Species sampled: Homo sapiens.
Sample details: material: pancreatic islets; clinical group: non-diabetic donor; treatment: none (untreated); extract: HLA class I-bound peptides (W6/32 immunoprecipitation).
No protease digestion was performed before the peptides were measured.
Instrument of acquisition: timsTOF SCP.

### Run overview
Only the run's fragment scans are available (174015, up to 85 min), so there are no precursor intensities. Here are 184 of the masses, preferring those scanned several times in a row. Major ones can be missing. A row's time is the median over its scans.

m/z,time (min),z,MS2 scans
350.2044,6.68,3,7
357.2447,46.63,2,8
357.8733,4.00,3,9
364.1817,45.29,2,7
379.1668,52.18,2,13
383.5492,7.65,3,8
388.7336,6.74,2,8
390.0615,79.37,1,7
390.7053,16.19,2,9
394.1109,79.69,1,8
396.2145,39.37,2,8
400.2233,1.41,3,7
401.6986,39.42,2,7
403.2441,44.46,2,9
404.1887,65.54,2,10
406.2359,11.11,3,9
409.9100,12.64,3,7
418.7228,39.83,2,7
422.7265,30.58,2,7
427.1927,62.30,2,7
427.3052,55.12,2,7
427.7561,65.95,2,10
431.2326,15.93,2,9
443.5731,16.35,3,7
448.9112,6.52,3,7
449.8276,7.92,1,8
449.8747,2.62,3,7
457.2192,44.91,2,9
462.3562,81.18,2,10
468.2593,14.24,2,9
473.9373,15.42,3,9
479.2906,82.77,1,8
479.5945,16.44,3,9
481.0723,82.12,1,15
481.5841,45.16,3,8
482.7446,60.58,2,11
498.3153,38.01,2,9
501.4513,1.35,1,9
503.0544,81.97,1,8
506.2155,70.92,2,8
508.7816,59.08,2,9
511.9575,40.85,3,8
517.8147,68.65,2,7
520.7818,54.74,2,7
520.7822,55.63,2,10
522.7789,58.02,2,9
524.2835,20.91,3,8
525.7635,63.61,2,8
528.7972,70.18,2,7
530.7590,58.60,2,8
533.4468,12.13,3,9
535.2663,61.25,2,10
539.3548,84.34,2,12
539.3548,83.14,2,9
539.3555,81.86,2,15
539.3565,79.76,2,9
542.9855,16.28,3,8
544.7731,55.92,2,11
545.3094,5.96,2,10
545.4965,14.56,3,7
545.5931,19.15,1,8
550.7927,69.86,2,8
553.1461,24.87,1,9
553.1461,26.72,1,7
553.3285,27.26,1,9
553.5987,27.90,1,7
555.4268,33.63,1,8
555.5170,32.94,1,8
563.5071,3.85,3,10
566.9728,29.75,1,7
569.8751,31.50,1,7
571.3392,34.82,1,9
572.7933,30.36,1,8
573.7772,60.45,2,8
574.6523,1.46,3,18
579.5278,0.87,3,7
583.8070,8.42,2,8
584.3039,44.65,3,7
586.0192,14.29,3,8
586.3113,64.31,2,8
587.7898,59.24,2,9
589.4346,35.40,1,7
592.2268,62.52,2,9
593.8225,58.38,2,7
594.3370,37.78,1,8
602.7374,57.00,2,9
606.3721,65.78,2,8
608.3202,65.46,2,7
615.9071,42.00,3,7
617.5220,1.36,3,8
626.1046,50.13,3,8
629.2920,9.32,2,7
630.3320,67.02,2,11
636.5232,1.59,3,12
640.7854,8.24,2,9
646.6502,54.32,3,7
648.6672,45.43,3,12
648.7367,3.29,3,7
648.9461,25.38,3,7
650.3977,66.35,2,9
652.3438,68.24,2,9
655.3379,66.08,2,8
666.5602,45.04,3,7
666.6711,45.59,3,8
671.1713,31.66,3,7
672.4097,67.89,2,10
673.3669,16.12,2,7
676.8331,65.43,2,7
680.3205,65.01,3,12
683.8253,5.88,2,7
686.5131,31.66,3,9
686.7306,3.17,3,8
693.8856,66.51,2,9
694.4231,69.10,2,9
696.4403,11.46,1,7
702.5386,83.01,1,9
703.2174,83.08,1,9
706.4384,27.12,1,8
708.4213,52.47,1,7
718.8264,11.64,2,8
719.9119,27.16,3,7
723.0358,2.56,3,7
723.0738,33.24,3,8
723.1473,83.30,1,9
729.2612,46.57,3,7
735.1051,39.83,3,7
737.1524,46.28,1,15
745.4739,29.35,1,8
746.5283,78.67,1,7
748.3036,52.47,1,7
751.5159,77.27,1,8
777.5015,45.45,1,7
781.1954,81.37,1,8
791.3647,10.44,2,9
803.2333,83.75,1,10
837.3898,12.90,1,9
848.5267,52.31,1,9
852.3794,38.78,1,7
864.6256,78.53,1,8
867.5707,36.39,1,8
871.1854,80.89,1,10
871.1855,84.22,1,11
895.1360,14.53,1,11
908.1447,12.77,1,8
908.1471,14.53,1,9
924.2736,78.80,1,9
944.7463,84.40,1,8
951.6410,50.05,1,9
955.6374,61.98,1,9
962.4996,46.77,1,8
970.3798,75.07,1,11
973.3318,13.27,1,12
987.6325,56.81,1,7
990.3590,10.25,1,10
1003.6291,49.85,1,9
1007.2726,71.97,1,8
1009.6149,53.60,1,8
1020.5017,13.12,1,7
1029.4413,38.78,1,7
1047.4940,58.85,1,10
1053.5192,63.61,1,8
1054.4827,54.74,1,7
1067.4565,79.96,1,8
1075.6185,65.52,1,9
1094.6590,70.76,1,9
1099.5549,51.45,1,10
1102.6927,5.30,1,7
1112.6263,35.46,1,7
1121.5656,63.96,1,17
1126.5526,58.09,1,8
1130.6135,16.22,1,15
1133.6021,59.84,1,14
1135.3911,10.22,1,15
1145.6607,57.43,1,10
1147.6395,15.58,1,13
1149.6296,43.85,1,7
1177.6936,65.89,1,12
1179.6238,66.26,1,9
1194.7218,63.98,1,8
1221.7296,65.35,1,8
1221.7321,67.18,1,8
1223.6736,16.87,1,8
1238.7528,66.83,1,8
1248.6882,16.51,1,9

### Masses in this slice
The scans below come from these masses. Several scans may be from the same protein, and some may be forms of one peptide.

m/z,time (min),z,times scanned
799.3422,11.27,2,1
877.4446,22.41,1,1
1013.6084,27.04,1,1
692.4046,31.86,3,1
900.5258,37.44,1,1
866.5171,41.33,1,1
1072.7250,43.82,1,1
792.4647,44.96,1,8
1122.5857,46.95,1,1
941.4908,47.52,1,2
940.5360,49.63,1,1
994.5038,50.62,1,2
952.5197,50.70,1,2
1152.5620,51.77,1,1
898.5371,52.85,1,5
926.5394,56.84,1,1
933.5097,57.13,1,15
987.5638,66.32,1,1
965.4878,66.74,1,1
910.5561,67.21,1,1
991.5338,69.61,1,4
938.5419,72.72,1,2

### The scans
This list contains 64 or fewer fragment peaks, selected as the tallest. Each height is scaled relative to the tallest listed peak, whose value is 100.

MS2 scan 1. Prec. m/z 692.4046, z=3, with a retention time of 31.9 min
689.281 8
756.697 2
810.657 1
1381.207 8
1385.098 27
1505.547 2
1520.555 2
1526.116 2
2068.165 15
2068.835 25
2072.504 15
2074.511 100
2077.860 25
Fragment assignments: -
Putative peptide: unknown

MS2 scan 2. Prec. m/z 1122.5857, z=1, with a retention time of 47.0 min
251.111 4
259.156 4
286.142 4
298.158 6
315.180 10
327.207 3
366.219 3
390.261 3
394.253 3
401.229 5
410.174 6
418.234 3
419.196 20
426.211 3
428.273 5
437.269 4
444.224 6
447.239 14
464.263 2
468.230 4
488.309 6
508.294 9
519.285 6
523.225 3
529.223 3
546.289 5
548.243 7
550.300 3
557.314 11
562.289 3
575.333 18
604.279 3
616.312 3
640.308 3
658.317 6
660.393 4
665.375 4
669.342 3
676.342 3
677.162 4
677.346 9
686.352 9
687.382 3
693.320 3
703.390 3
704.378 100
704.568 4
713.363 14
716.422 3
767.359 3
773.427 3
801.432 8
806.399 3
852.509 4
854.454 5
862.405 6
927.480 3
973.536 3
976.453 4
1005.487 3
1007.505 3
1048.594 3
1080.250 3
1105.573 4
Fragment assignments: 704.378: b5, 419.196: y4, 575.333: b4, 447.239: b3, 557.314: b4-H2O, 315.180: WK internal, 686.352: b5-H2O, 801.432: b6, 548.243: y5, 862.405: y7, 444.224: WKE internal, 658.317: y6-H2O, 854.454: b7-H2O, 428.273: LWK internal, 251.111: y2, 1105.573: precursor-NH3, 973.536: b8, 676.342: y6, 426.211: WKE-H2O internal, 773.427: a6
Putative peptide: FLWKEPATM
Confidence in the match: confident
Protein: Ribosome quality control complex subunit TCF25 (TCF25, Q9BQ70)

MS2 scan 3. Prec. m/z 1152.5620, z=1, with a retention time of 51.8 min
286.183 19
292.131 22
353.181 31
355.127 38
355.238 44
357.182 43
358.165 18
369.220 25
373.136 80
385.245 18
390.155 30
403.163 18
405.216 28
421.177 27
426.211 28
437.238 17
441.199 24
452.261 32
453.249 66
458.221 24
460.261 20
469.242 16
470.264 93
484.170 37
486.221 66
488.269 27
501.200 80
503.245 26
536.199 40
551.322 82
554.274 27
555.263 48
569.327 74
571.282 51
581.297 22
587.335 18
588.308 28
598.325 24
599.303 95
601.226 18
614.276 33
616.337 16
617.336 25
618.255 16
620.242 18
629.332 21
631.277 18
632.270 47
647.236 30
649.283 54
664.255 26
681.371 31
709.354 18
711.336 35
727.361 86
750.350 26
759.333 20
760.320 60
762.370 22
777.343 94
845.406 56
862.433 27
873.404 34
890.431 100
Fragment assignments: 890.431: b7, 599.303: b5, 470.264: b4, 727.361: b6, 501.200: QDEQ internal, 373.136: QDE internal, 486.221: LQDE internal, 453.249: b4-NH3, 355.238: b3, 357.182: LQD internal, 536.199: DEQY internal, 355.127: QDE-H2O internal, 873.404: b7-NH3, 452.261: b4-H2O, 426.211: y3, 405.216: QYL internal, 554.274: y4, 862.433: a7, 421.177: EQY internal, 581.297: b5-H2O, 709.354: b6-H2O, 403.163: EQY-H2O internal
Putative peptide: ILQDEQYLM
Confidence in the match: confident
Protein: DDB1- and CUL4-associated factor 4 (DCAF4, Q8WV16)

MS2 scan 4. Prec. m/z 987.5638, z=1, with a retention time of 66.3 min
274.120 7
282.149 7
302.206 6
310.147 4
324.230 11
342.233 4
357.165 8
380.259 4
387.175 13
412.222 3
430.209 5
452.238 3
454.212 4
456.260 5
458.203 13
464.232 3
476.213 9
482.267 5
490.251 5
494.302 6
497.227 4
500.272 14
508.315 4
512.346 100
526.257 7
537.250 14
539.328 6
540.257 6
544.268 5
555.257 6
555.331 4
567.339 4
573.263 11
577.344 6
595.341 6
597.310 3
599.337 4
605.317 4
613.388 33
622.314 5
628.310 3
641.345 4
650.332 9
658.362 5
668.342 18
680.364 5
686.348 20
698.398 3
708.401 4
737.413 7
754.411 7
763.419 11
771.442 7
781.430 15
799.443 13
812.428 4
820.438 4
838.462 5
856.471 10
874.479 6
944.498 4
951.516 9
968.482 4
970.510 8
Fragment assignments: 512.346: y5, 613.388: y6, 686.348: b7, 668.342: b7-H2O, 781.430: b8-H2O, 458.203: b5-H2O, 799.443: b8, 573.263: b6, 324.230: PLL internal, 476.213: b5, 970.510: precursor-NH3, 771.442: a8, 274.120: b3, 302.206: y3, 555.257: b6-H2O, 658.362: a7
Putative peptide: AMATTPLLGL
Confidence in the match: confident
Protein: Cyclic AMP-responsive element-binding protein 3-like protein 1 (CREB3L1, Q96BA8)

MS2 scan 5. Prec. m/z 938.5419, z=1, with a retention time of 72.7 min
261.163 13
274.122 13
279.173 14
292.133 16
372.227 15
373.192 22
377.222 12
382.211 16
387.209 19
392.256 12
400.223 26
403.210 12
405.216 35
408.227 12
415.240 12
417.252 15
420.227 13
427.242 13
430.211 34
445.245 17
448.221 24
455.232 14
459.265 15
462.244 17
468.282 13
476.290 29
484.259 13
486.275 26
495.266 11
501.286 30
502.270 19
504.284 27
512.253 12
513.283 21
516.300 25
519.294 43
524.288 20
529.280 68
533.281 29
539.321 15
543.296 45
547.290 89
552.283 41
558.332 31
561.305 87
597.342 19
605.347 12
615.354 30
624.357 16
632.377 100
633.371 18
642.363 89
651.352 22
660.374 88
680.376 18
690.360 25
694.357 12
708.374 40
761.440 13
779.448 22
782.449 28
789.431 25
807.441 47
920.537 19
Fragment assignments: 632.377: a7, 642.363: b7-H2O, 547.290: b6, 660.374: b7, 529.280: b6-H2O, 807.441: b8, 519.294: a6, 405.216: GSFL internal, 782.449: y7, 400.223: b5, 789.431: b8-H2O, 779.448: a8, 920.537: precursor-H2O, 633.371: a7 isotope, 292.133: GSF internal, 382.211: b5-H2O, 372.227: a5, 539.321: y4, 279.173: y2, 261.163: y2-H2O, 274.122: GSF-H2O internal, 408.227: FLF internal, 392.256: y3, 495.266: SFLF internal
Putative peptide: GVVGSFLFI
Confidence in the match: tentative
Other candidates: LAGGTFLFI (tentative)
More than one peptide fits the precursor and some of the fragments.
Protein: Serine incorporator 2 (SERINC2, Q96SA4), if the peptide is right

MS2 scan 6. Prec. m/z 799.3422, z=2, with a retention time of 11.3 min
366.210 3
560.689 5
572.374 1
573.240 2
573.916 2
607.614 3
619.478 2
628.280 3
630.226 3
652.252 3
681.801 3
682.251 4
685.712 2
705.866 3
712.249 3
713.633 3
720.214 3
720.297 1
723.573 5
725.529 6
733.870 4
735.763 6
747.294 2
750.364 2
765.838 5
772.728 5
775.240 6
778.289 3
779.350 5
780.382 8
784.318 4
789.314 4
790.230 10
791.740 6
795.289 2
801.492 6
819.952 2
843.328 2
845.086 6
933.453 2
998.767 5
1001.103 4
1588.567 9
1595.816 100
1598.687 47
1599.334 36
Fragment assignments: -
Putative peptide: unassigned

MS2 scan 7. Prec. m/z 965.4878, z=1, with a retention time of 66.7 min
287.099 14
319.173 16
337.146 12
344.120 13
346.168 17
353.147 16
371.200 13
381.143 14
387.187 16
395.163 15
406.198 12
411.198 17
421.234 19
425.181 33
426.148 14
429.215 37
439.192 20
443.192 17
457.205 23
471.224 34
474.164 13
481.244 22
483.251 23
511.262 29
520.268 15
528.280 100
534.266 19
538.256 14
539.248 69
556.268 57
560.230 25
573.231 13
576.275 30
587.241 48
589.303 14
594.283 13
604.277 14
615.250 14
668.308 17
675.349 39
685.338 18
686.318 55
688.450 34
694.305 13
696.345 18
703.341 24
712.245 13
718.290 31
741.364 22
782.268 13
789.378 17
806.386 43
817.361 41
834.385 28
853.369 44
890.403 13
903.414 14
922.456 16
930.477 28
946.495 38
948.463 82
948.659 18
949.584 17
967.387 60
Fragment assignments: 528.280: a6, 948.463: precursor-NH3, 539.248: b6-NH3, 556.268: b6, 686.318: b7-NH3, 806.386: a8, 817.361: b8-NH3, 675.349: a7, 425.181: b5-H2O, 834.385: b8, 703.341: b7, 685.338: b7-H2O, 443.192: b5, 538.256: b6-H2O, 426.148: b5-NH3, 287.099: GND internal, 344.120: GNDG internal
Putative peptide: VGNDGIFML
Confidence in the match: fairly confident
Protein: NEDD4 family-interacting protein 2 (NDFIP2, Q9NV92)

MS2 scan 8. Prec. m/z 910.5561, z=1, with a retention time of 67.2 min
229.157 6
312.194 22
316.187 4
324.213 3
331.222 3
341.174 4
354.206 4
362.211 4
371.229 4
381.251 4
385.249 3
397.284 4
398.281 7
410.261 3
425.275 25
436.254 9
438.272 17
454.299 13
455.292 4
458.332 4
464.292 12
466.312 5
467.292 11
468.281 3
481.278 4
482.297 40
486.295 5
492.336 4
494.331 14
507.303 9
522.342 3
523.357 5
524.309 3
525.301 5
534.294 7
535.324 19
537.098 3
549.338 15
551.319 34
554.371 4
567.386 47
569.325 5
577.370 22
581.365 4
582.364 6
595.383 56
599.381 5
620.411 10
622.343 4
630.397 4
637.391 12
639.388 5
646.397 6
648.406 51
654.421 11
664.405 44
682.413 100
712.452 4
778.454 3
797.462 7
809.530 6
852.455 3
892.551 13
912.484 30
Fragment assignments: 682.413: b7, 595.383: b6, 567.386: a6, 664.405: b7-H2O, 482.297: b5, 425.275: b4, 312.194: b3, 577.370: b6-H2O, 494.331: PLLGL internal, 454.299: a5, 892.551: precursor-H2O, 464.292: b5-H2O, 654.421: a7, 809.530: y8, 229.157: y2, 486.295: y5, 599.381: y6, 316.187: y3, 381.251: PLLG internal, 397.284: a4, 581.365: y6-H2O, 371.229: LGLS internal, 712.452: y7, 468.281: y5-H2O
Putative peptide: TPLLGLSPL
Confidence in the match: confident
Protein: Cyclic AMP-responsive element-binding protein 3-like protein 1 (CREB3L1, Q96BA8)

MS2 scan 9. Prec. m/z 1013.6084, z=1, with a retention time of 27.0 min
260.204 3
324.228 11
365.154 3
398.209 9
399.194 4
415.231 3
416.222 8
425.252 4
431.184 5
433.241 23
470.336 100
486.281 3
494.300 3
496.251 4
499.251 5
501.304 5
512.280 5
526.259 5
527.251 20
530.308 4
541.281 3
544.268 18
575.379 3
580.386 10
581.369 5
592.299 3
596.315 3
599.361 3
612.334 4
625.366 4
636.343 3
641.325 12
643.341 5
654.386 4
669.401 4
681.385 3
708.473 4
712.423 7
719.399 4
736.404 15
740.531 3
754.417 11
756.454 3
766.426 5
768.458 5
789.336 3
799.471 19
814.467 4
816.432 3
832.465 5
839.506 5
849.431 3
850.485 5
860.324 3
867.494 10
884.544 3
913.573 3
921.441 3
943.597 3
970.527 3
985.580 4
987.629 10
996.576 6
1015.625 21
Fragment assignments: 470.336: y4, 527.251: b5-NH3, 799.471: y7, 544.268: b5, 736.404: b7-H2O, 641.325: b6, 324.228: PLL internal, 754.417: b7, 867.494: b8, 398.209: b4-H2O, 416.222: b4, 712.423: y6, 996.576: precursor-NH3, 839.506: a8, 526.259: b5-H2O, 850.485: b8-NH3, 581.369: y5-NH3, 399.194: b4-NH3, 260.204: y2
Putative peptide: TLSNQPLLK
Confidence in the match: confident
Protein: Cell cycle and apoptosis regulator protein 2 (CCAR2, Q8N163)

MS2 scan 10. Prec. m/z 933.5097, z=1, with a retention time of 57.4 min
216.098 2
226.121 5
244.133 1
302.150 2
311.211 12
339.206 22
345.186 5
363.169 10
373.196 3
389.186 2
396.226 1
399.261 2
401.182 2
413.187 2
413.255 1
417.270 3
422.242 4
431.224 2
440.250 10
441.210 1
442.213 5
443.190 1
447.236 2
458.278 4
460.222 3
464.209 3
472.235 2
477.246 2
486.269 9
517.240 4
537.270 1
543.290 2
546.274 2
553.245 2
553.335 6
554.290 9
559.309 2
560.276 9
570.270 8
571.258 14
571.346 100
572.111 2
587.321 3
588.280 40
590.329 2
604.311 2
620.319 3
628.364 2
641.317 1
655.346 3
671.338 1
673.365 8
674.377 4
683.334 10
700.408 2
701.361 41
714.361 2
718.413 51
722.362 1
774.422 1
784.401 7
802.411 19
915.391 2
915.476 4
Fragment assignments: 571.346: y6, 718.413: y7, 701.361: b7, 588.280: b6, 339.206: PGAI internal, 802.411: b8, 571.258: b6-NH3, 440.250: PGAIT internal, 363.169: b3, 560.276: a6, 570.270: b6-H2O, 673.365: a7, 784.401: b8-H2O, 553.335: y6-H2O, 442.213: b4-H2O, 226.121: PGA internal, 674.377: a7 isotope, 517.240: b5, 460.222: b4, 417.270: y4, 302.150: FPG internal, 700.408: y7-H2O, 399.261: y4-H2O, 216.098: b2, 443.190: b4-NH3, 774.422: a8
Putative peptide: SQFPGAITL
Confidence in the match: confident
Protein: Esterase OVCA2 (OVCA2, Q8WZ82)

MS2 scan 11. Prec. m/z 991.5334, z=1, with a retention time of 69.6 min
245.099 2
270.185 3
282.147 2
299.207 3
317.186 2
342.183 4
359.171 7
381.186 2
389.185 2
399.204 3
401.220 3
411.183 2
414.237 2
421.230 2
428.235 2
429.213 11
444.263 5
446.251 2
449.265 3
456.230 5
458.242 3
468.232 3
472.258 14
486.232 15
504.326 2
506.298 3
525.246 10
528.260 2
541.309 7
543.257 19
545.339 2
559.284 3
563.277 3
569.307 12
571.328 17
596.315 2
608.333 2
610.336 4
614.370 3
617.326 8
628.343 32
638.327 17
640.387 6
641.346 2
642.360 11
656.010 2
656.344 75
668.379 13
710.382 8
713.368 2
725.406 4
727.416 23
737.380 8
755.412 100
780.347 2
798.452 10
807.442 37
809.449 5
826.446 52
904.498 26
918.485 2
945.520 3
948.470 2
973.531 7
Fragment assignments: 755.412: b8, 656.344: b7, 826.446: b9, 807.442: y8, 628.343: a7, 904.498: y9, 727.416: a8, 543.257: b6, 638.327: b7-H2O, 571.328: PFGGLV internal, 486.232: b5, 472.258: PFGGL internal, 569.307: PPFGGL internal, 429.213: b4, 525.246: b6-H2O, 798.452: a9, 710.382: y7, 359.171: PFGG internal, 973.531: precursor-H2O, 456.230: PPFGG internal, 342.183: PPF internal, 270.185: GLV internal, 458.242: a5, 401.220: a4, 399.204: PPFG internal, 468.232: b5-H2O, 506.298: y5, 282.147: b3
Putative peptide: SPPFGGLVAF
Confidence in the match: confident
Protein: Vacuolar protein sorting-associated protein 52 homolog (VPS52, Q8N1B4)

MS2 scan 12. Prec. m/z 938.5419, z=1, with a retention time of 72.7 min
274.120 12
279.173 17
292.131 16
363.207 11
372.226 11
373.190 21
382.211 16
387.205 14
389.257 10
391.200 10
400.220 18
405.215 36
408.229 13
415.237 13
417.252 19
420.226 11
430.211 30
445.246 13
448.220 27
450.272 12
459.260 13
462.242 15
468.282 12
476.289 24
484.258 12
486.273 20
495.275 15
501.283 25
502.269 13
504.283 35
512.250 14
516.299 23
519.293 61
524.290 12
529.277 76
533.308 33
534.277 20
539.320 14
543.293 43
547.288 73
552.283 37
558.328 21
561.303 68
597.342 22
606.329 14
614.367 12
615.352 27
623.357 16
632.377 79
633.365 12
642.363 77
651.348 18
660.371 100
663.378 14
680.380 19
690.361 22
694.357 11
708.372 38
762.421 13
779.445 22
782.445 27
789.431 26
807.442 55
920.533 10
Fragment assignments: 660.371: b7, 632.377: a7, 642.363: b7-H2O, 529.277: b6-H2O, 547.288: b6, 519.293: a6, 807.442: b8, 405.215: GSFL internal, 782.445: y7, 789.431: b8-H2O, 779.445: a8, 400.220: b5, 279.173: y2, 292.131: GSF internal, 382.211: b5-H2O, 539.320: y4, 408.229: FLF internal, 274.120: GSF-H2O internal, 372.226: a5, 391.200: VGSF internal, 920.533: precursor-H2O
Putative peptide: GVVGSFLFI
Confidence in the match: tentative
Other candidates: LAGGTFLFI (tentative)
More than one peptide fits the precursor and some of the fragments.
Protein: Serine incorporator 2 (SERINC2, Q96SA4), if the peptide is right

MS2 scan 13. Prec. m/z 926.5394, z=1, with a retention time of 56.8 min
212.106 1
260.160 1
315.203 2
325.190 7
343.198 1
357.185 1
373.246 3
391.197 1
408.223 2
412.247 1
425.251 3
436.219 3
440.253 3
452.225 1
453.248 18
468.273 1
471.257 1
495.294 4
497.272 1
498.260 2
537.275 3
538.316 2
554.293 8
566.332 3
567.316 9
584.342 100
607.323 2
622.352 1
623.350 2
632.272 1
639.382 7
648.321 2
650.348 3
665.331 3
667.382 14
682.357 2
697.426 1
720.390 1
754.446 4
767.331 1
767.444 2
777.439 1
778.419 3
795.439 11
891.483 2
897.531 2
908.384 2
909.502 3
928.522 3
Fragment assignments: 584.342: y5, 453.248: PNLQ internal, 667.382: b7, 795.439: b8, 567.316: y5-NH3, 554.293: b6, 325.190: b4-H2O, 639.382: a7, 754.446: y7, 778.419: b8-NH3, 440.253: b5, 909.502: precursor-NH3, 650.348: b7-NH3, 537.275: b6-NH3, 373.246: y3, 767.444: a8, 315.203: a4, 260.160: y2, 697.426: y6, 343.198: b4, 212.106: PN internal
Putative peptide: TAGIPNLQL
Confidence in the match: confident
Protein: Eukaryotic translation initiation factor 2A (EIF2A, Q9BY44)

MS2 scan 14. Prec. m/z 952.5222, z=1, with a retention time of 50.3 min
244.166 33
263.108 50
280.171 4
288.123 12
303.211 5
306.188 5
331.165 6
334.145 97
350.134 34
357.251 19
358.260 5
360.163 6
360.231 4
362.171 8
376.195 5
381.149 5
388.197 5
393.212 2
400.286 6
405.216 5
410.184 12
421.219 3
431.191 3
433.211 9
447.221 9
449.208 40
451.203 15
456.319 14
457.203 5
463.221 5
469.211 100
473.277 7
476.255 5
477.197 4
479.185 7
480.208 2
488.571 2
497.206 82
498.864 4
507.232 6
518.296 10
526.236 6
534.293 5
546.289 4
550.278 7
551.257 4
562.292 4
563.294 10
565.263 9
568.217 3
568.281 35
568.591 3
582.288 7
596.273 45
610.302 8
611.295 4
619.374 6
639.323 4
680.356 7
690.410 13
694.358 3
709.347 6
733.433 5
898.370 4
Fragment assignments: 469.211: a4, 334.145: b3, 497.206: b4, 263.108: b2, 596.273: b5, 449.208: DAYV internal, 568.281: a5, 350.134: DAY internal, 244.166: y2, 357.251: y3, 456.319: y4, 690.410: y6, 473.277: YVLP internal, 479.185: b4-H2O, 709.347: b6, 619.374: y5, 358.260: y3 isotope
Putative peptide: FDAYVLPK
Confidence in the match: confident
Protein: Putative ribosomal protein eS26-like (RPS26P11, Q5JNZ5) (or a close relative)

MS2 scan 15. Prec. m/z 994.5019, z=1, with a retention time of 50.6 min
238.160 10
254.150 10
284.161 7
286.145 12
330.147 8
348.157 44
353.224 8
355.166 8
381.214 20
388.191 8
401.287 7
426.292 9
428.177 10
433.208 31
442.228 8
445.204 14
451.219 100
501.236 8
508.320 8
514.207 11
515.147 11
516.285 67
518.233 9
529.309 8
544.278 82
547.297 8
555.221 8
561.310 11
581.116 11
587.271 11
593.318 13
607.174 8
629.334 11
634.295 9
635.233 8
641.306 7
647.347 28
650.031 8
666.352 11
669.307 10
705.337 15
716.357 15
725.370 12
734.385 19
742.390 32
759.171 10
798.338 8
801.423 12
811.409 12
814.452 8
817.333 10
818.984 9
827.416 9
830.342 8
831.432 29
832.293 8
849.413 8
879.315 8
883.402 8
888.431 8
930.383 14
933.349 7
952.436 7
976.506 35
Fragment assignments: 451.219: y4, 544.278: b5, 516.285: a5, 348.157: b3, 976.506: precursor-H2O, 742.390: b7, 433.208: y4-H2O, 831.432: y8, 647.347: y6, 381.214: PSPV internal, 734.385: y7, 716.357: y7-H2O, 445.204: b4, 286.145: PTS internal, 811.409: b8-H2O, 629.334: y6-H2O, 284.161: SPV internal
Putative peptide: YPSPVPTSF
Confidence in the match: confident
Protein: Early growth response protein 1 (EGR1, P18146)

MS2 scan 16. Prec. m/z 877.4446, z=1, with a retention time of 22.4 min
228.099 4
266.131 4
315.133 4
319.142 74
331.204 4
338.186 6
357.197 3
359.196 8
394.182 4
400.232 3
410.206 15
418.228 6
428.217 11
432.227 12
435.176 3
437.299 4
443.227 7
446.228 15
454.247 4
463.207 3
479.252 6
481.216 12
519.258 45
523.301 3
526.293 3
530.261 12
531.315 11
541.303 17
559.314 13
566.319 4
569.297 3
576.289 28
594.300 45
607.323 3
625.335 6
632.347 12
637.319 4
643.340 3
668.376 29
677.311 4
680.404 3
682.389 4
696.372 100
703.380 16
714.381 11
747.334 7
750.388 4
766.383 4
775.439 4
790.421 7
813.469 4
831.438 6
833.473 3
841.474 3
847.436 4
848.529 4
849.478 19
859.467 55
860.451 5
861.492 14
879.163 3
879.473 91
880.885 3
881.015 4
Fragment assignments: 696.372: b7, 319.142: y2, 519.258: y4, 668.376: a7, 541.303: b6-H2O, 703.380: y6, 446.228: b5, 559.314: b6, 632.347: y5, 432.227: y3, 428.217: b5-H2O, 531.315: a6, 359.196: b4, 790.421: y7, 338.186: SLH internal, 418.228: a5, 331.204: a4
Putative peptide: SSAISLHY
Confidence in the match: confident
Protein: Elongation factor-like GTPase 1 (EFL1, Q7Z2Z2)

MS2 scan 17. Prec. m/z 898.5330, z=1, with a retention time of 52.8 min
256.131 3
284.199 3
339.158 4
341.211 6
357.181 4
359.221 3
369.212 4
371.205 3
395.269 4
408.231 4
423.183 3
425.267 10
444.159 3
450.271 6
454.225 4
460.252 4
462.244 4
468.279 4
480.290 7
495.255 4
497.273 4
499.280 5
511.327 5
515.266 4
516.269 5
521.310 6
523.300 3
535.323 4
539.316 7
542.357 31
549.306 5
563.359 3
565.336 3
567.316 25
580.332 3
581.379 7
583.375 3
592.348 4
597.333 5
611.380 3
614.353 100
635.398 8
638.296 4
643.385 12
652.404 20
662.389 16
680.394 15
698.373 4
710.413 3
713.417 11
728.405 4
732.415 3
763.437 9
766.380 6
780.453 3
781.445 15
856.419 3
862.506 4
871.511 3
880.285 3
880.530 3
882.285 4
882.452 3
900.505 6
Fragment assignments: 542.357: y5, 567.316: b6, 652.404: a7, 662.389: b7-H2O, 680.394: b7, 781.445: b8, 643.385: y6, 763.437: b8-H2O, 539.316: a6, 549.306: b6-H2O, 454.225: b5, 357.181: b4, 339.158: b4-H2O, 880.530: precursor-H2O, 256.131: b3
Putative peptide: APSTPLLTV
Confidence in the match: confident
Protein: Eukaryotic translation initiation factor 2A (EIF2A, Q9BY44)

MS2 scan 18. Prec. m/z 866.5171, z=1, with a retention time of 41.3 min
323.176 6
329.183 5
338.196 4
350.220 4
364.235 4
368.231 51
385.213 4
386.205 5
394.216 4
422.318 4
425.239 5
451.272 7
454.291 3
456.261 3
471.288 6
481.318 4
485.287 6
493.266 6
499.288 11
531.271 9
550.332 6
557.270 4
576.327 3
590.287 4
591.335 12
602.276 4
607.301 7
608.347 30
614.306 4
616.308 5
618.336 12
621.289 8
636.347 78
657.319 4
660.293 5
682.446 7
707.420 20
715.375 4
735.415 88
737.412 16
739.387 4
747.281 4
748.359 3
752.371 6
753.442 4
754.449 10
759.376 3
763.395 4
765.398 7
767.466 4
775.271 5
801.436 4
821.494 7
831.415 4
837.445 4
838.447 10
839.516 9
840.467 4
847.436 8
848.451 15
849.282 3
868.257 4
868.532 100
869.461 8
Fragment assignments: 735.415: b7, 636.347: b6, 368.231: y3, 608.347: a6, 707.420: a7, 618.336: b6-H2O, 499.288: b5, 451.272: SLIH internal, 471.288: a5, 329.183: QSL internal, 386.205: b4, 481.318: y4, 350.220: y3-H2O, 364.235: LIH internal
Putative peptide: GQSLIHVI
Confidence in the match: fairly confident
Protein: Protein SLC31A2 (SLC31A2, O15432)

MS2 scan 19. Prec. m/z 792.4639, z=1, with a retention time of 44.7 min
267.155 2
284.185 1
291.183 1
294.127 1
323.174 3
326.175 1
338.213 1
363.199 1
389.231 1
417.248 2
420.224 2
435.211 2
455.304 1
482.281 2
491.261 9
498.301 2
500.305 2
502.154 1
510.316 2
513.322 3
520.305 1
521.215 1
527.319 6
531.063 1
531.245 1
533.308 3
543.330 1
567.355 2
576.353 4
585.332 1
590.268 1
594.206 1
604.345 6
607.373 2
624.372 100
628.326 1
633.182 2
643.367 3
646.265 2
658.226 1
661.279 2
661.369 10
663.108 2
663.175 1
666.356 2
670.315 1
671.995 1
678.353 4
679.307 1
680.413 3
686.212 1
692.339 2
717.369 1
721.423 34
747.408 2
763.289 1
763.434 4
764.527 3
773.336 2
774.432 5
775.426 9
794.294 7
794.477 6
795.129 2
Fragment assignments: 624.372: y7, 721.423: y8, 661.369: b8, 491.261: b6, 604.345: b7, 527.319: y6, 576.353: a7, 323.174: PPGA internal, 533.308: PPPGAL internal, 420.224: b5, 363.199: b4
Putative peptide: APPPGALGL
Confidence in the match: confident
Protein: Zinc finger protein ZFPM1 (ZFPM1, Q8IX07)

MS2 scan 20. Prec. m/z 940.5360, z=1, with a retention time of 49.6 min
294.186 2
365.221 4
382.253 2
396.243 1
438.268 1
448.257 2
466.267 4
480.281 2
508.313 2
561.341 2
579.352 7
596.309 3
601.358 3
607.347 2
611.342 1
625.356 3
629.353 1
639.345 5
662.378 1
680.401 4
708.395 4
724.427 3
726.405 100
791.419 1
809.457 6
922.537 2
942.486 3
Fragment assignments: 726.405: y7, 579.352: b6, 708.395: y7-H2O, 466.267: PPVAT internal, 365.221: PPVA internal, 680.401: b7, 294.186: PPV internal, 508.313: b5, 561.341: b6-H2O, 611.342: y6-H2O, 629.353: y6
Putative peptide: LTPPVATEL
Confidence in the match: confident
Protein: Cell cycle and apoptosis regulator protein 2 (CCAR2, Q8N163)

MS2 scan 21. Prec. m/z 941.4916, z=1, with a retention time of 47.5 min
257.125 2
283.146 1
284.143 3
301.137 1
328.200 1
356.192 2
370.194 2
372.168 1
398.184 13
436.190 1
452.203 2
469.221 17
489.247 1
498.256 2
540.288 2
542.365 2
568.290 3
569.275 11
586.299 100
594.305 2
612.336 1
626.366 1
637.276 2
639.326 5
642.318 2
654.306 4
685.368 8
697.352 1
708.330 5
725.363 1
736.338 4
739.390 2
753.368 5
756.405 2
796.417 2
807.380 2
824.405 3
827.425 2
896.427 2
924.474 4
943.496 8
Fragment assignments: 586.299: y5, 469.221: PWNA internal, 398.184: PWN internal, 569.275: y5-NH3, 685.368: y6, 639.326: b6, 753.368: b7, 736.338: b7-NH3, 824.405: b8, 284.143: PW internal, 257.125: b3, 356.192: b4, 796.417: a8, 807.380: b8-NH3, 756.405: y7, 328.200: a4, 372.168: WNA internal, 489.247: y4
Putative peptide: GQAVPWNAV
Confidence in the match: confident
Protein: Cell cycle and apoptosis regulator protein 2 (CCAR2, Q8N163)

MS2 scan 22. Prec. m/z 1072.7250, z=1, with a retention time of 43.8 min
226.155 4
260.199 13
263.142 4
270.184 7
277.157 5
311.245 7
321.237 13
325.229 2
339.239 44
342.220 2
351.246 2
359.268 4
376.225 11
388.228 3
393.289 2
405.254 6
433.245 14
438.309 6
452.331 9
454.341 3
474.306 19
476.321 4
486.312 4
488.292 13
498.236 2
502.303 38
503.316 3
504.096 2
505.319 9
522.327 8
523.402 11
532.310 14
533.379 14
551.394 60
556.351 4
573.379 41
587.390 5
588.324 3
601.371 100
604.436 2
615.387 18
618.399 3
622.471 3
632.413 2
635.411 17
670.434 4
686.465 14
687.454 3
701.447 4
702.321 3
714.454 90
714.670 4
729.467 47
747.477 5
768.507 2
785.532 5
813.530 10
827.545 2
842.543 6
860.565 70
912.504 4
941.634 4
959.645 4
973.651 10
Fragment assignments: 601.371: PKLYV internal, 714.454: b6, 860.565: y7, 551.394: b5, 729.467: PKLYVK internal, 339.239: LPK internal, 502.303: PKLY internal, 635.411: y5, 533.379: b5-H2O, 686.465: a6, 260.199: y2, 376.225: LYV internal, 523.402: a5, 813.530: b7, 973.651: y8, 452.331: LPKL internal, 522.327: y4, 405.254: KLY internal, 438.309: b4, 785.532: a7, 359.268: y3, 941.634: b8, 618.399: y5-NH3
Putative peptide: VLPKLYVKL
Confidence in the match: confident
Protein: Putative ribosomal protein eS26-like (RPS26P11, Q5JNZ5) (or a close relative)

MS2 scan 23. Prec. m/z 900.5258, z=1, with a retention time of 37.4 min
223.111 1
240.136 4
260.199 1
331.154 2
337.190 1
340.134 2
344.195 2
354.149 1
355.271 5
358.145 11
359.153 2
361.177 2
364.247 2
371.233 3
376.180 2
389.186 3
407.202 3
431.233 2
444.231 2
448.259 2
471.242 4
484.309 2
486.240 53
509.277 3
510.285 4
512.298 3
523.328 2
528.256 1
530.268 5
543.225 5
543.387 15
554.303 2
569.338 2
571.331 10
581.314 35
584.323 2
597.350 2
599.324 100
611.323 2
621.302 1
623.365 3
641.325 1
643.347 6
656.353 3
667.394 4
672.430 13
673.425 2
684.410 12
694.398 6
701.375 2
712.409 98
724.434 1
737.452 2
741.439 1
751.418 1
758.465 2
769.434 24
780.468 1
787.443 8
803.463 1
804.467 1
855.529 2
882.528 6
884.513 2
Fragment assignments: 599.324: b5, 712.409: b6, 486.240: b4, 581.314: b5-H2O, 769.434: b7, 543.387: y5, 672.430: y6, 684.410: a6, 358.145: b3, 571.331: a5, 694.398: b6-H2O, 355.271: KLL internal, 389.186: MEK internal, 371.233: EKL internal, 484.309: EKLL internal, 673.425: y6 isotope, 359.153: b3 isotope, 751.418: b7-H2O, 803.463: y7, 741.439: a7
Putative peptide: PMEKLLGL
Confidence in the match: confident
Protein: Small ribosomal subunit protein bS16m (MRPS16, Q9Y3D3)

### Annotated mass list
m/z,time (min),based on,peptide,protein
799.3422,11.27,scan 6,unlabelled,-
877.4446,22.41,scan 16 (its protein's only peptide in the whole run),SSAISLHY,EFL1 (rests on one peptide)
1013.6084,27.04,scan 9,TLSNQPLLK,CCAR2
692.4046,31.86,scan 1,unlabelled,-
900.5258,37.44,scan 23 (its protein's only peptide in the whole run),PMEKLLGL,MRPS16 (rests on one peptide)
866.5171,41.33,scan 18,GQSLIHVI,SLC31A2
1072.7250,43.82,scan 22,VLPKLYVKL,RPS26P11 (or a close relative)
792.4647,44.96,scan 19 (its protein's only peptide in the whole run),APPPGALGL,ZFPM1 (rests on one peptide)
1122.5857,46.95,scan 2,FLWKEPATM,TCF25
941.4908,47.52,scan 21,GQAVPWNAV,CCAR2
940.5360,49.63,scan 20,LTPPVATEL,CCAR2
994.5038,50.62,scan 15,YPSPVPTSF,EGR1
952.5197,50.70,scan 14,FDAYVLPK,RPS26P11 (or a close relative)
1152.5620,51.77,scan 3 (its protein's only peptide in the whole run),ILQDEQYLM,DCAF4 (rests on one peptide)
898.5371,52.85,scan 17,APSTPLLTV,EIF2A
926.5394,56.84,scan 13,TAGIPNLQL,EIF2A
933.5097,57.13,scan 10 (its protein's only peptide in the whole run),SQFPGAITL,OVCA2 (rests on one peptide)
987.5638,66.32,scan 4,AMATTPLLGL,CREB3L1
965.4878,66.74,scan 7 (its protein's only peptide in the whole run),VGNDGIFML,NDFIP2 (rests on one peptide)
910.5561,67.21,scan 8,TPLLGLSPL,CREB3L1
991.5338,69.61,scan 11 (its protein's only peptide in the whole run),SPPFGGLVAF,VPS52 (rests on one peptide)
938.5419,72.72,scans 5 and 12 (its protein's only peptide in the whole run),GVVGSFLFI (uncertain),"SERINC2, if the peptide is right (rests on one peptide)"

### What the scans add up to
- Scans 4 and 8: 2 peptides of Cyclic AMP-responsive element-binding protein 3-like protein 1 (CREB3L1, Q96BA8). These scans cover residues 152-164 of its 519 residues.
- Scans 9, 20 and 21: 3 peptides of Cell cycle and apoptosis regulator protein 2 (CCAR2, Q8N163). These scans cover residues 34-42, 103-111 and 115-123 of its 923 residues.
- Scans 13 and 17: 2 peptides of Eukaryotic translation initiation factor 2A (EIF2A, Q9BY44). These scans cover residues 2-10 and 103-111 of its 585 residues.
- Scans 14 and 22: 2 peptides of Putative ribosomal protein eS26-like (RPS26P11, Q5JNZ5). These scans cover residues 59-71 of its 115 residues. Each could also come from a close relative.